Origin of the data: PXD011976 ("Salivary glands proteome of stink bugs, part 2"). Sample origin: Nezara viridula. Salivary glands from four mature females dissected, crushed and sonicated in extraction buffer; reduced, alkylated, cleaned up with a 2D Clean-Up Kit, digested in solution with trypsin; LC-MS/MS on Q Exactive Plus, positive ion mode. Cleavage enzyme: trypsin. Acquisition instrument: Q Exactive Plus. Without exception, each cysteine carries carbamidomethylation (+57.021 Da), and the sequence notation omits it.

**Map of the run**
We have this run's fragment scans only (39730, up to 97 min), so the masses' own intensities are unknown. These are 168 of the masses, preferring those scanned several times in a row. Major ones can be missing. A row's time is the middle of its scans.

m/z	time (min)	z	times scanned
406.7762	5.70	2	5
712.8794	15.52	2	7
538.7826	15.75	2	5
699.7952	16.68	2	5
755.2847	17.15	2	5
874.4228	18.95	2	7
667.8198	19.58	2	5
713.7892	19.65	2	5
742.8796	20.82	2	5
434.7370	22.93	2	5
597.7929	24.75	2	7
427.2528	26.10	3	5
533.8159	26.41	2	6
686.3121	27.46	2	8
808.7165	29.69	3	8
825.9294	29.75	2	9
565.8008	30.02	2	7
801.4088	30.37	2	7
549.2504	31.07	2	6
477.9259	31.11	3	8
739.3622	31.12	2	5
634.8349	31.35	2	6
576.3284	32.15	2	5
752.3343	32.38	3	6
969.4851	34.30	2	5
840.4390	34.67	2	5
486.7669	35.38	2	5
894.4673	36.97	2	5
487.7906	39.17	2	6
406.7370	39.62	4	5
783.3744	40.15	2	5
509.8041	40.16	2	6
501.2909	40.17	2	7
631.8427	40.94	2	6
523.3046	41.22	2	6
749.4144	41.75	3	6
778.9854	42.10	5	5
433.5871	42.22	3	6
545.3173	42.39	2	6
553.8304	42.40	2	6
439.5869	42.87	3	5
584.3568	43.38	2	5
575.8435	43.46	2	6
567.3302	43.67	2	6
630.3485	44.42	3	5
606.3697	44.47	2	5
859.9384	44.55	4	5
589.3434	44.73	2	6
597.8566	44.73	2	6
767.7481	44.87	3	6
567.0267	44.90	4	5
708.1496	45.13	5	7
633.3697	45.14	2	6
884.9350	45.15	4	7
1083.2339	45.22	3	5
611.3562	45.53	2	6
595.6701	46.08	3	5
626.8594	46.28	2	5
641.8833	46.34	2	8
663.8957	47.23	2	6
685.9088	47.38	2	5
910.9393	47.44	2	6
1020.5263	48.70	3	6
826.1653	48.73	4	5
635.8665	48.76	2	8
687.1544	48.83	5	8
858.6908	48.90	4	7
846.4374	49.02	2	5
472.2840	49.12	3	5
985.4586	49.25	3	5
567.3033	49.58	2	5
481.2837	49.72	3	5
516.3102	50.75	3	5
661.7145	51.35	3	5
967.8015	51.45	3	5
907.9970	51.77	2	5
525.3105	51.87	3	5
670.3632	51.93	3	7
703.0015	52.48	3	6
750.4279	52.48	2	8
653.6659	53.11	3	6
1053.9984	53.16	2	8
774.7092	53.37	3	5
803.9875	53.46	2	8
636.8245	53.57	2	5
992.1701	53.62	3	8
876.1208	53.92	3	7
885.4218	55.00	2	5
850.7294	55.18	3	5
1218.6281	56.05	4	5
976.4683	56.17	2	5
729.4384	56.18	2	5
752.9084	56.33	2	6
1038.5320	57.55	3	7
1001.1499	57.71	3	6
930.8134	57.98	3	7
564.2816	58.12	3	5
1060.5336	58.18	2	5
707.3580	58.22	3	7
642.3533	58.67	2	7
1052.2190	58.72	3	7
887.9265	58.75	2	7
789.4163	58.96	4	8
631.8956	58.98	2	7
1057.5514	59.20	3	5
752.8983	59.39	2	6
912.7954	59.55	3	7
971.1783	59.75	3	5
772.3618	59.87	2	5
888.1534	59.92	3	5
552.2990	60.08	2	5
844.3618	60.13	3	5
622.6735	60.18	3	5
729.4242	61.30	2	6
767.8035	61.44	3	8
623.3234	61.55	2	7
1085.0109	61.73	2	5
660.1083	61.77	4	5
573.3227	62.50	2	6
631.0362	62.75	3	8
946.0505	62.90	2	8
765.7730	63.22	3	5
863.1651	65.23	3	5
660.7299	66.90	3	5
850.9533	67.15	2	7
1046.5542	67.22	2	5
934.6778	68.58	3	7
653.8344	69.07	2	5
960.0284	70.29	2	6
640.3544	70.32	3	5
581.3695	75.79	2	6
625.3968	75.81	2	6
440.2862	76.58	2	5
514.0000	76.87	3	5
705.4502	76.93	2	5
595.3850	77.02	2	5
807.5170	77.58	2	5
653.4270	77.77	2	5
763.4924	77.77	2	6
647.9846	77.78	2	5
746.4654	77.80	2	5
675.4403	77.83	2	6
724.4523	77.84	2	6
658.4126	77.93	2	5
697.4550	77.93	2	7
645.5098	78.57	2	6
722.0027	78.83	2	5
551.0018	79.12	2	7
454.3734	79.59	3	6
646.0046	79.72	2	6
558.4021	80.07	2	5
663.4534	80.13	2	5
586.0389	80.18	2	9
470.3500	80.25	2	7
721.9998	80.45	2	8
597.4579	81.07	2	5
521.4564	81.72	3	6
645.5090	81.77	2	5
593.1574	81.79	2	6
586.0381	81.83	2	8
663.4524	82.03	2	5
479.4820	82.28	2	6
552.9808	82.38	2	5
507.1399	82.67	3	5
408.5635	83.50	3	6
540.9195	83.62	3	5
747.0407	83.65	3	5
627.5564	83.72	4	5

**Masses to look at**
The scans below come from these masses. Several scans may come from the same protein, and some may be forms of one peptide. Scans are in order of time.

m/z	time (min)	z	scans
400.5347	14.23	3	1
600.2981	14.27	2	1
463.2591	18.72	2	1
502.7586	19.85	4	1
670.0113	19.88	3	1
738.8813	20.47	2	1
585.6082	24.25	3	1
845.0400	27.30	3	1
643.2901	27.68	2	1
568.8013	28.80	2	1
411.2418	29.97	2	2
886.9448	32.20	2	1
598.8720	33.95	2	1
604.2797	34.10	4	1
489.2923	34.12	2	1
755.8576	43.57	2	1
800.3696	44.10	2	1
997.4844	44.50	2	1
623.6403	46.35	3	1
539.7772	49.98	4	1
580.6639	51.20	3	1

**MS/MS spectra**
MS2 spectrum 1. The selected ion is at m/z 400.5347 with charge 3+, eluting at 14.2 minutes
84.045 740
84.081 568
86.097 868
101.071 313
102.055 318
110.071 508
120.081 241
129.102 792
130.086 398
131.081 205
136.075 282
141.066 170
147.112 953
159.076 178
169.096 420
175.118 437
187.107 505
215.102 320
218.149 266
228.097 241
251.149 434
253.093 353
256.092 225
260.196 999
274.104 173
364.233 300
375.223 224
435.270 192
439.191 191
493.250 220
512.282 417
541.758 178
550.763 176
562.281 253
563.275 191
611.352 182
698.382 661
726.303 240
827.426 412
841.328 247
Ranked matches:
  VDGTESVHDIK	99%
Annotated peaks: 147.112 y1 | 260.196 y2 | 375.223 y3 | 512.282 y4 | 611.352 y5 | 698.382 y6 | 827.426 y7 | 493.250 y9^2 | 550.763 y10^2 | 215.102 b2 | 129.102 y1-H2O | 130.086 y1-NH3 | 541.758 y10-H2O^2 | 187.107 a2 | 131.081 internal GT-CO | 141.066 internal GT-H2O | 159.076 internal GT | 253.093 internal HD | 256.092 internal DGT-H2O | 274.104 internal DGT | 439.191 internal SVHD | 84.045 imm. E-H2O | 84.081 imm. K-NH3 | 86.097 imm. L/I | 102.055 imm. E | 110.071 imm. H

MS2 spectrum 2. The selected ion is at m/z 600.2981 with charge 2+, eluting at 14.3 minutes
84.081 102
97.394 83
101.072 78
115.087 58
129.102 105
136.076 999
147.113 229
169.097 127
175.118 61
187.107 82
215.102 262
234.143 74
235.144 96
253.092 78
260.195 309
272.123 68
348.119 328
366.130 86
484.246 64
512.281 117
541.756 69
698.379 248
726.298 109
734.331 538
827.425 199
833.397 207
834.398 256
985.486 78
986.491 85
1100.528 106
Same neutral mass as scan 1, in a different charge state and at about the same time. Recurring here: scan 1's b2, y1, y2, y4, y6 and y7.
Ranked matches:
  VDGTESVHDIK	99%
Annotated peaks: 147.113 y1 | 260.195 y2 | 512.281 y4 | 698.379 y6 | 827.425 y7 | 985.486 y9 | 1100.528 y10 | 215.102 b2 | 272.123 b3 | 129.102 y1-H2O | 484.246 y9-H2O^2 | 541.756 y10-H2O^2 | 187.107 a2 | 84.081 imm. K-NH3 | 986.491 y9 isotope

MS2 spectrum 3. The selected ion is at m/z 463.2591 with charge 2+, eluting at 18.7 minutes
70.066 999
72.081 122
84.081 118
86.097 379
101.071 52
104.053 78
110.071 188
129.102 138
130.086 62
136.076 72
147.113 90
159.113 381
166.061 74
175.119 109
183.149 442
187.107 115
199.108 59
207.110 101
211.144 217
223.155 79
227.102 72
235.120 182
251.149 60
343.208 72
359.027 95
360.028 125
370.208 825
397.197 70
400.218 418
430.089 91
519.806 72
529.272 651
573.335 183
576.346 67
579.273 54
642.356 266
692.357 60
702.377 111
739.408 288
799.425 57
Ranked matches:
  SVPLGEAPR	99%
Annotated peaks: 175.119 y1 | 343.208 y3 | 529.272 y5 | 642.356 y6 | 739.408 y7 | 370.208 y7^2 | 187.107 b2 | 159.113 a2 | 183.149 internal PL-CO | 211.144 internal PL | 70.066 imm. P | 72.081 imm. V | 86.097 imm. L/I

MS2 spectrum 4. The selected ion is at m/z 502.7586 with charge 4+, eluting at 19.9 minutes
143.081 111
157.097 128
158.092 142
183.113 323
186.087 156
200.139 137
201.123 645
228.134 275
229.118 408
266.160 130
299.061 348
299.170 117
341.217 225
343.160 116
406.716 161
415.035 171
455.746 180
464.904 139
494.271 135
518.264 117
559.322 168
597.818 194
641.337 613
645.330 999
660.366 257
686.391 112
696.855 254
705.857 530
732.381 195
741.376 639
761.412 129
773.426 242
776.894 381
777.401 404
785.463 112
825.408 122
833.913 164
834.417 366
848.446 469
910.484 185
Ranked matches:
  LDLNAAESGVQHKPSQTGR	99%
Annotated peaks: 645.330 y6 | 773.426 y7 | 910.484 y8 | 455.746 y8^2 | 597.818 y11^2 | 641.337 y12^2 | 705.857 y13^2 | 741.376 y14^2 | 776.894 y15^2 | 518.264 y15^3 | 833.913 y16^2 | 229.118 b2 | 158.092 y1-NH3 | 696.855 y13-H2O^2 | 825.408 y16-NH3^2 | 201.123 a2 | 143.081 internal AA | 157.097 internal GV | 186.087 internal NA | 200.139 internal LN-CO | 228.134 internal LN | 266.160 internal HK | 299.170 internal LNA | 343.160 internal DLN | 777.401 y15^2 isotope

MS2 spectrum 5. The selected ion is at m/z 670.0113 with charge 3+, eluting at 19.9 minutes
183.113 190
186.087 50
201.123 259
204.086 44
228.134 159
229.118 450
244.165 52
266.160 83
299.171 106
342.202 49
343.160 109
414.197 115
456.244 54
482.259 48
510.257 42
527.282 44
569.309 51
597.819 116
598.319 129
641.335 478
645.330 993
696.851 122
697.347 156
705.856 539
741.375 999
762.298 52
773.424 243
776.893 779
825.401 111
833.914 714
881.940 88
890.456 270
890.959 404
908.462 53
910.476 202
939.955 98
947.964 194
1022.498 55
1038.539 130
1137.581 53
Same neutral mass as scan 4, in a different charge state and at about the same time. Recurring here: that scan's y7, y8, y11^2, y12^2, y13^2, y14^2, y15^2 and y16^2.
Ranked matches:
  LDLNAAESGVQHKPSQTGR	99%
Annotated peaks: 645.330 y6 | 773.424 y7 | 910.476 y8 | 1038.539 y9 | 569.309 y10^2 | 597.819 y11^2 | 641.335 y12^2 | 705.856 y13^2 | 741.375 y14^2 | 776.893 y15^2 | 833.914 y16^2 | 890.456 y17^2 | 947.964 y18^2 | 229.118 b2 | 342.202 b3 | 456.244 b4 | 527.282 b5 | 598.319 b6 | 696.851 y13-H2O^2 | 697.347 y13-NH3^2 | 825.401 y16-NH3^2 | 881.940 y17-NH3^2 | 510.257 b5-NH3 | 201.123 a2 | 186.087 internal NA | 228.134 internal LN | 266.160 internal HK | 299.171 internal LNA | 343.160 internal DLN | 414.197 internal DLNA | 890.959 y17^2 isotope

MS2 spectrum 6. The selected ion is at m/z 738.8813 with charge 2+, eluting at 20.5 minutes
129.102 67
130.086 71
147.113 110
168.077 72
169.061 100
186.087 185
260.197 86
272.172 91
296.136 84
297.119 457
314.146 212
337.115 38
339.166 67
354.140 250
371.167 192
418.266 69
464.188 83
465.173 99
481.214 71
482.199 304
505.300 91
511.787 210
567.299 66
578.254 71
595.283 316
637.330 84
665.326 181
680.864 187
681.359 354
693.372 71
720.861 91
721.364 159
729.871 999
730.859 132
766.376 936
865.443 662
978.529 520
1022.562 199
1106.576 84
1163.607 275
Ranked matches:
  QGQGQLVTCSGTLK	90%
Annotated peaks: 147.113 y1 | 260.197 y2 | 418.266 y4 | 505.300 y5 | 665.326 y6 | 766.376 y7 | 865.443 y8 | 978.529 y9 | 1163.607 y11 | 186.087 b2 | 314.146 b3 | 371.167 b4 | 129.102 y1-H2O | 130.086 y1-NH3 | 637.330 y12-H2O^2 | 168.077 b2-H2O | 169.061 b2-NH3 | 296.136 b3-H2O | 297.119 b3-NH3 | 354.140 b4-NH3 | 481.214 b5-H2O | 482.199 b5-NH3 | 595.283 b6-NH3 | 693.372 b7-H2O | 729.871 prec-H2O^2

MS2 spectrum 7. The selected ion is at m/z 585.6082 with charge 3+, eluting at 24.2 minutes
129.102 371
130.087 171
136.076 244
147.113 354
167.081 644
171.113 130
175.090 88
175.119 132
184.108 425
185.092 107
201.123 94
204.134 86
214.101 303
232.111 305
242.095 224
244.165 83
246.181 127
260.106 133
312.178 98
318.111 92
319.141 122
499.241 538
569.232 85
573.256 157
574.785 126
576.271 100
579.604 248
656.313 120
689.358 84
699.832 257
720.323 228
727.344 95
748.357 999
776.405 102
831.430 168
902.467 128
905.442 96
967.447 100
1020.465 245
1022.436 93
Ranked matches:
  QMPSYKDECQELVK	99%
Annotated peaks: 147.113 y1 | 246.181 y2 | 776.405 y6 | 905.442 y7 | 1020.465 y8 | 574.785 y9^2 | 656.313 y10^2 | 699.832 y11^2 | 748.357 y12^2 | 499.241 y12^3 | 260.106 b2 | 129.102 y1-H2O | 130.087 y1-NH3 | 242.095 b2-H2O | 232.111 a2 | 579.604 prec-H2O^3 | 167.081 internal PS-H2O | 185.092 internal PS | 720.323 internal PSYKDE | 136.076 imm. Y

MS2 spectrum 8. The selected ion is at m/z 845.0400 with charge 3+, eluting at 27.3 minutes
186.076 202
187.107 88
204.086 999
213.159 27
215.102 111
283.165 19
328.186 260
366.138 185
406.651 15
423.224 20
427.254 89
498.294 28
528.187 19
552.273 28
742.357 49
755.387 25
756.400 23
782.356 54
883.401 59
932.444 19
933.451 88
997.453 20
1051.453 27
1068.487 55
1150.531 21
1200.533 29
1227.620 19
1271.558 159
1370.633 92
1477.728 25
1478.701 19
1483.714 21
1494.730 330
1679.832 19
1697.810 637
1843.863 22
Ranked matches:
  DVLVAN[+1038.3751]TTEEEFK	90%
Annotated peaks: 423.224 y3 | 552.273 y4 | 782.356 y6 | 883.401 y7 | 997.453 y8 | 1068.487 y9 | 215.102 b2 | 328.186 b3 | 427.254 b4 | 498.294 b5 | 1051.453 y9-NH3 | 1150.531 y10-NH3 | 187.107 a2 | 186.076 HexNAc-H2O | 204.086 HexNAc | 366.138 HexHexNAc | 528.187 Hex2HexNAc | 1494.730 Y0 | 1697.810 Y1 | 1843.863 Y1+Fuc | 213.159 internal VL

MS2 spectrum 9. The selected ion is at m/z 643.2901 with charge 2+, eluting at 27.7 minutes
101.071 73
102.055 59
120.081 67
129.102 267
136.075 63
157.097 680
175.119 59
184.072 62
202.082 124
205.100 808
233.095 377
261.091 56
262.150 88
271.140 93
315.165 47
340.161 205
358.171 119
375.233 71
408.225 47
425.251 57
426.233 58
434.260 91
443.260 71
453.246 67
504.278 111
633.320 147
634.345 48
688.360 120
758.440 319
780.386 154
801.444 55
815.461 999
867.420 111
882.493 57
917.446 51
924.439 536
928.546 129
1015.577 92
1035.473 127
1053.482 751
Ranked matches:
  TMEGSFEEISR	99%
Annotated peaks: 175.119 y1 | 262.150 y2 | 375.233 y3 | 504.278 y4 | 633.320 y5 | 780.386 y6 | 867.420 y7 | 924.439 y8 | 1053.482 y9 | 233.095 b2 | 1035.473 y9-H2O | 205.100 a2 | 261.091 internal ME | 102.055 imm. E | 120.081 imm. F
Another precursor seems to contribute: GVNSIGPGAVSSLK/2 at m/z 643.36, with 157.097 b2 | 271.140 b3 | 358.171 b4 | 434.260 y4 | 758.440 y8 | 815.461 y9 | 928.546 y10 | 1015.577 y11

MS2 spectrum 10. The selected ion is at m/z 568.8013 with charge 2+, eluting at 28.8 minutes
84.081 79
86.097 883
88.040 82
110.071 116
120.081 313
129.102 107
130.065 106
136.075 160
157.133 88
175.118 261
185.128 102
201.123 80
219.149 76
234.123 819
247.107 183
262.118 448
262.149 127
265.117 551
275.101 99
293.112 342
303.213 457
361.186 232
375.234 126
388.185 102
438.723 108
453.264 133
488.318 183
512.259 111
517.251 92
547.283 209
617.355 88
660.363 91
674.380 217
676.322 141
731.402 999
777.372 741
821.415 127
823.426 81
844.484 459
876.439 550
Ranked matches:
  EYLGGEIISR	99%
Annotated peaks: 175.118 y1 | 262.149 y2 | 375.234 y3 | 488.318 y4 | 617.355 y5 | 674.380 y6 | 731.402 y7 | 844.484 y8 | 293.112 b2 | 275.101 b2-H2O | 388.185 b3-H2O | 265.117 a2 | 201.123 internal IS | 86.097 imm. L/I | 136.075 imm. Y

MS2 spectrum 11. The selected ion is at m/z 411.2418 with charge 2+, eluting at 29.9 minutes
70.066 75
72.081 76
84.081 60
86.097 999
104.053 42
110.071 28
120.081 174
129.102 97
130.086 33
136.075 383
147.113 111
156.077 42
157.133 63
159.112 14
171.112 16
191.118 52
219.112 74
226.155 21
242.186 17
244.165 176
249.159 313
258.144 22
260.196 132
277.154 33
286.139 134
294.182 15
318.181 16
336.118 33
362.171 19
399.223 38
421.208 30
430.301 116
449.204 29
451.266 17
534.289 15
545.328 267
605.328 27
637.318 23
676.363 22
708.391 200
Ranked matches:
  LYDGLLK	99%
Annotated peaks: 147.113 y1 | 260.196 y2 | 430.301 y4 | 545.328 y5 | 708.391 y6 | 277.154 b2 | 449.204 b4 | 129.102 y1-H2O | 130.086 y1-NH3 | 242.186 y2-H2O | 249.159 a2 | 421.208 a4 | 171.112 internal GL | 286.139 internal DGL | 336.118 internal YDG | 399.223 internal DGLL | 84.081 imm. K-NH3 | 86.097 imm. L/I | 136.075 imm. Y

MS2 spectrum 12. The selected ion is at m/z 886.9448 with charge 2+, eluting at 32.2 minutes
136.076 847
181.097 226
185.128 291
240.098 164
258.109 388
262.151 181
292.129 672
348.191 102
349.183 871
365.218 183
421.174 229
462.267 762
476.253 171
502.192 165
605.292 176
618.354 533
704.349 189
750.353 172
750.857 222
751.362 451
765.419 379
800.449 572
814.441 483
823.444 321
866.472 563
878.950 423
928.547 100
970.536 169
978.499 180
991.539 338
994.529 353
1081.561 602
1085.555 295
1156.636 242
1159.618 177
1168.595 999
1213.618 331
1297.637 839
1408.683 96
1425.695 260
Ranked matches:
  IAYQESSQTFGVISSR	99%
Annotated peaks: 262.151 y2 | 349.183 y3 | 462.267 y4 | 618.354 y6 | 765.419 y7 | 866.472 y8 | 994.529 y9 | 1081.561 y10 | 1168.595 y11 | 1297.637 y12 | 1425.695 y13 | 185.128 b2 | 348.191 b3 | 476.253 b4 | 605.292 b5 | 704.349 y13-H2O^2 | 240.098 internal QE-H2O | 258.109 internal QE | 292.129 internal YQ | 421.174 internal YQE | 136.076 imm. Y

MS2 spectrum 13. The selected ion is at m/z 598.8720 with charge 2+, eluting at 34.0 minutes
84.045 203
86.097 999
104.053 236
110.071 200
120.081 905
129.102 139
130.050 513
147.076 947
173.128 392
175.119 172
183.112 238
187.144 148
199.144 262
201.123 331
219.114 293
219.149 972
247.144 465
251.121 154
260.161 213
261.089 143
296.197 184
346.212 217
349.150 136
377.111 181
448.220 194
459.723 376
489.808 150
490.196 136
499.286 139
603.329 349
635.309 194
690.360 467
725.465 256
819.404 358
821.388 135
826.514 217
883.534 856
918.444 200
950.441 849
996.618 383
Ranked matches:
  VTLGTQPIVLR	99%
Annotated peaks: 175.119 y1 | 725.465 y6 | 826.514 y7 | 883.534 y8 | 996.618 y9 | 201.123 b2 | 489.808 y9-H2O^2 | 183.112 b2-H2O | 296.197 b3-H2O | 173.128 a2 | 84.045 imm. Q-NH3 | 86.097 imm. L/I
Another precursor seems to contribute: FVMESPMISR/2 at m/z 598.79, with 247.144 b2 | 603.329 y5 | 690.360 y6 | 819.404 y7 | 950.441 y8

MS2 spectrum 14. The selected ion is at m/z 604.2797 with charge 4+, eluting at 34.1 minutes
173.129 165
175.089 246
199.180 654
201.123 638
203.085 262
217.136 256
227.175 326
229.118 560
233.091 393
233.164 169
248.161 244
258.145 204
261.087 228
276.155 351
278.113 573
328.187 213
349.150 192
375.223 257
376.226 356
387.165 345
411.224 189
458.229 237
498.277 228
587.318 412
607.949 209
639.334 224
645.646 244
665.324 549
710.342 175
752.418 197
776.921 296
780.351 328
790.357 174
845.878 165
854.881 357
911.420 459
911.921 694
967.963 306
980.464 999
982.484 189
Ranked matches:
  YNAMILECHGDDDKIDIYTK	99%
Annotated peaks: 248.161 y2 | 411.224 y3 | 639.334 y5 | 752.418 y6 | 498.277 y8^2 | 710.342 y12^2 | 790.357 y13^2 | 854.881 y14^2 | 911.420 y15^2 | 607.949 y15^3 | 967.963 y16^2 | 645.646 y16^3 | 278.113 b2 | 349.150 b3 | 845.878 y14-H2O^2 | 261.087 b2-NH3 | 911.921 y15^2 isotope

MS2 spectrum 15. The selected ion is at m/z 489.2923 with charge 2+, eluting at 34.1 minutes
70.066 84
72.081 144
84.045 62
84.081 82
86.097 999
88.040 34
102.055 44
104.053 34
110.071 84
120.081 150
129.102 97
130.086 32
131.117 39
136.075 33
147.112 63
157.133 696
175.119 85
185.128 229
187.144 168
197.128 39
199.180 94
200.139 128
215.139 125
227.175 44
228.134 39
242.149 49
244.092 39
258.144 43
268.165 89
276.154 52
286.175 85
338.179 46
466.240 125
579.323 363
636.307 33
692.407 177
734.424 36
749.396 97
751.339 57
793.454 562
Ranked matches:
  AITLLQYR	99%
Annotated peaks: 175.119 y1 | 338.179 y2 | 466.240 y3 | 579.323 y4 | 692.407 y5 | 793.454 y6 | 185.128 b2 | 286.175 b3 | 268.165 b3-H2O | 157.133 a2 | 187.144 internal IT-CO | 197.128 internal IT-H2O | 199.180 internal LL-CO | 215.139 internal IT | 227.175 internal LL | 242.149 internal LQ | 84.045 imm. Q-NH3 | 86.097 imm. L/I | 136.075 imm. Y

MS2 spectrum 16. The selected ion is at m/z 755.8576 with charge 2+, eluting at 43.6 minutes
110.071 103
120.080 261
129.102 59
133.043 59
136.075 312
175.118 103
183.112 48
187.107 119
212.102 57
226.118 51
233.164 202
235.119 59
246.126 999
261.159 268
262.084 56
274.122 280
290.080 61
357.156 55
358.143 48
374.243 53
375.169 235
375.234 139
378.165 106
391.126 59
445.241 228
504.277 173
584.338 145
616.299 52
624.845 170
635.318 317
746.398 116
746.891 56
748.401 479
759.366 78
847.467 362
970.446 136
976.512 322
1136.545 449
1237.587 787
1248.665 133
Ranked matches:
  CLTCEVLMESLR	99%
Annotated peaks: 175.118 y1 | 375.234 y3 | 504.277 y4 | 635.318 y5 | 748.401 y6 | 847.467 y7 | 976.512 y8 | 1136.545 y9 | 1237.587 y10 | 274.122 b2 | 375.169 b3 | 357.156 b3-H2O | 133.043 a1 | 246.126 a2 | 262.084 internal TC | 290.080 internal CE | 391.126 internal TCE

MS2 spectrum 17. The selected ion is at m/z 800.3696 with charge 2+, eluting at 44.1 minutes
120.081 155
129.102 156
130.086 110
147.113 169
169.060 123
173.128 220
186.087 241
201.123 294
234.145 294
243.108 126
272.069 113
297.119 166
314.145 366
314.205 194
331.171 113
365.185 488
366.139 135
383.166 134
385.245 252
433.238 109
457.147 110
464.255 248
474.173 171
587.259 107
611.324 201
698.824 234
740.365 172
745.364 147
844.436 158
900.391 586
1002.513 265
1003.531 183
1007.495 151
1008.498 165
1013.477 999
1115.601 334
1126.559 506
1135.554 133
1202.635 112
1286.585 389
Ranked matches:
  ANQCILCEFVMSK	99%
Annotated peaks: 147.113 y1 | 234.145 y2 | 365.185 y3 | 464.255 y4 | 611.324 y5 | 740.365 y6 | 900.391 y7 | 1013.477 y8 | 1126.559 y9 | 1286.585 y10 | 186.087 b2 | 314.145 b3 | 474.173 b4 | 587.259 b5 | 129.102 y1-H2O | 130.086 y1-NH3 | 698.824 y11-H2O^2 | 169.060 b2-NH3 | 297.119 b3-NH3 | 457.147 b4-NH3 | 243.108 internal NQ | 120.081 imm. F

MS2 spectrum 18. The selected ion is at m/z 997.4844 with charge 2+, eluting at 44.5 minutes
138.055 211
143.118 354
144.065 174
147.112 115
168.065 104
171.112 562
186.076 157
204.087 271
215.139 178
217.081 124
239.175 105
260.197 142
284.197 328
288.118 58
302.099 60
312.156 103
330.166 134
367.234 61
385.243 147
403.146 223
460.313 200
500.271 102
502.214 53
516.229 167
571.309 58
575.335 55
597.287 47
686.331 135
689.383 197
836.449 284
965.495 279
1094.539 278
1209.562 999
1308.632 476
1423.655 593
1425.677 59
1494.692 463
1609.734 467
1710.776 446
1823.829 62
Ranked matches:
  AVLTDADVDEEFNDSLLK	99%
Annotated peaks: 147.112 y1 | 260.197 y2 | 460.313 y4 | 575.335 y5 | 689.383 y6 | 836.449 y7 | 965.495 y8 | 1094.539 y9 | 1209.562 y10 | 1308.632 y11 | 1423.655 y12 | 1494.692 y13 | 1609.734 y14 | 1710.776 y15 | 171.112 b2 | 284.197 b3 | 385.243 b4 | 500.271 b5 | 571.309 b6 | 686.331 b7 | 367.234 b4-H2O | 143.118 a2 | 215.139 internal LT | 217.081 internal TD | 288.118 internal TDA | 302.099 internal DAD | 312.156 internal LTD-H2O | 330.166 internal LTD | 403.146 internal TDAD

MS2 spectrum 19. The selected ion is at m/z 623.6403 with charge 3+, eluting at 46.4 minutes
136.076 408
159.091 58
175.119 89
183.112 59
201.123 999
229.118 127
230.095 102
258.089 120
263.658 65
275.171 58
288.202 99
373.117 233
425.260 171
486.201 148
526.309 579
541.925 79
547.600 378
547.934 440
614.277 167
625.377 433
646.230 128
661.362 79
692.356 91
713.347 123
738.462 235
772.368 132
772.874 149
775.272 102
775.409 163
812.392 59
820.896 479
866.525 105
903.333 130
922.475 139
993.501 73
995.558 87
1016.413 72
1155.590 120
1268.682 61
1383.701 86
Ranked matches:
  DLPCDLCEQLVTHLR	99%
Annotated peaks: 175.119 y1 | 288.202 y2 | 425.260 y3 | 526.309 y4 | 263.658 y4^2 | 625.377 y5 | 738.462 y6 | 866.525 y7 | 995.558 y8 | 1155.590 y9 | 1268.682 y10 | 1383.701 y11 | 692.356 y11^2 | 772.368 y12^2 | 820.896 y13^2 | 547.600 y13^3 | 229.118 b2 | 486.201 b4 | 201.123 a2 | 230.095 internal PC-CO | 258.089 internal PC | 373.117 internal PCD | 646.230 internal PCDLC | 775.272 internal PCDLCE | 547.934 y13^3 isotope | 772.874 y12^2 isotope

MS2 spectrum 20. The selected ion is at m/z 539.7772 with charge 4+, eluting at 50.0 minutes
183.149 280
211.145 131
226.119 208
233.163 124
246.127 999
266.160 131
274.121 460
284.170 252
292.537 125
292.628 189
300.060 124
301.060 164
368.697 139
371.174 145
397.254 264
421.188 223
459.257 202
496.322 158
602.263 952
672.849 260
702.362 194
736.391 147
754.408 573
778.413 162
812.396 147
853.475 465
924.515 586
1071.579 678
Ranked matches:
  DKPTCPLCLFAVEEVLHK	99%
Annotated peaks: 284.170 y2 | 397.254 y3 | 496.322 y4 | 754.408 y6 | 853.475 y7 | 924.515 y8 | 1071.579 y9 | 672.849 y11^2 | 602.263 b5 | 812.396 b7 | 266.160 y2-H2O | 736.391 y6-H2O | 368.697 y6-H2O^2 | 226.119 b2-H2O | 292.628 b5-H2O^2 | 183.149 internal PL-CO | 211.145 internal PL | 246.127 internal LC-CO | 274.121 internal LC | 371.174 internal CPL | 421.188 internal CLF | 702.362 internal PLCLFA

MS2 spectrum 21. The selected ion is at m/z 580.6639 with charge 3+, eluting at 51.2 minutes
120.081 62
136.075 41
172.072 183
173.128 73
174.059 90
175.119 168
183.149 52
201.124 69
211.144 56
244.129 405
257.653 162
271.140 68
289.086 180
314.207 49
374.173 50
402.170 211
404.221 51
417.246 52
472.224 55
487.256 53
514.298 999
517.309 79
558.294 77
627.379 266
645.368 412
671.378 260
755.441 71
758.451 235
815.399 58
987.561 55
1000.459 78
Ranked matches:
  APIEFIINSQLPIER	98%
Annotated peaks: 175.119 y1 | 417.246 y3 | 514.298 y4 | 257.653 y4^2 | 627.379 y5 | 755.441 y6 | 558.294 b5 | 671.378 b6 | 183.149 internal PI-CO | 211.144 internal PI | 487.256 internal PIEF | 120.081 imm. F

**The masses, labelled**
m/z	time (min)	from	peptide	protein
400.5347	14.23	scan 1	VDGTESVHDIK	DNA damage-binding protein 1 (A0A9P0H362)
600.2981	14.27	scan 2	VDGTESVHDIK	DNA damage-binding protein 1 (A0A9P0H362)
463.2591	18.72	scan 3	SVPLGEAPR	DNA damage-binding protein 1 (A0A9P0H362)
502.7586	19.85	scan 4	LDLNAAESGVQHKPSQTGR	Ras-related protein Rab-14 (A0A9P0ED36)
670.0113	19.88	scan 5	LDLNAAESGVQHKPSQTGR	Ras-related protein Rab-14 (A0A9P0ED36)
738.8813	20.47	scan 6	QGQGQLVTCSGTLK	DNA damage-binding protein 1 (A0A9P0H362)
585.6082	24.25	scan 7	QMPSYKDECQELVK	Saposin (A0A9P0HP79)
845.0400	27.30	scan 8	DVLVAN[+1038.3751]TTEEEFK	Saposin (A0A9P0HP79)
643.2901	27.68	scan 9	TMEGSFEEISR	DNA damage-binding protein 1 (A0A9P0H362)
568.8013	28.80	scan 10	EYLGGEIISR	DNA damage-binding protein 1 (A0A9P0H362)
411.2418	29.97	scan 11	LYDGLLK	DNA damage-binding protein 1 (A0A9P0H362)
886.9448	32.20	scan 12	IAYQESSQTFGVISSR	DNA damage-binding protein 1 (A0A9P0H362)
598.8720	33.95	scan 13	VTLGTQPIVLR	DNA damage-binding protein 1 (A0A9P0H362)
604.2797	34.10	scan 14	YNAMILECHGDDDKIDIYTK	DNA damage-binding protein 1 (A0A9P0H362)
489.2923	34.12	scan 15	AITLLQYR	DNA damage-binding protein 1 (A0A9P0H362)
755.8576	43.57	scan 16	CLTCEVLMESLR	Saposin (A0A9P0HP79)
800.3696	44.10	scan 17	ANQCILCEFVMSK	Saposin (A0A9P0HP79)
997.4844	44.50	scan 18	AVLTDADVDEEFNDSLLK	Saposin (A0A9P0HP79)
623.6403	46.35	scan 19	DLPCDLCEQLVTHLR	Saposin (A0A9P0HP79)
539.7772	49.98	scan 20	DKPTCPLCLFAVEEVLHK	Saposin (A0A9P0HP79)
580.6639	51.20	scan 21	APIEFIINSQLPIER	Saposin (A0A9P0HP79)

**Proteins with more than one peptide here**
- Scans 1, 2, 3, 6, 9, 10, 11, 12, 13, 14 and 15: 10 peptides of DNA damage-binding protein 1 (NEZAVI_LOCUS2985, A0A9P0H362). These scans cover residues 84-103, 135-141, 291-301, 371-384, 581-590, 630-640, 715-723, 725-740 and 932-950 of its 1143 residues.
- Scans 7, 8, 16, 17, 18, 19, 20 and 21: 8 peptides of Saposin (NEZAVI_LOCUS13786, A0A9P0HP79). These scans cover residues 278-305, 314-327, 375-389, 497-514, 608-620 and 698-727 of its 823 residues.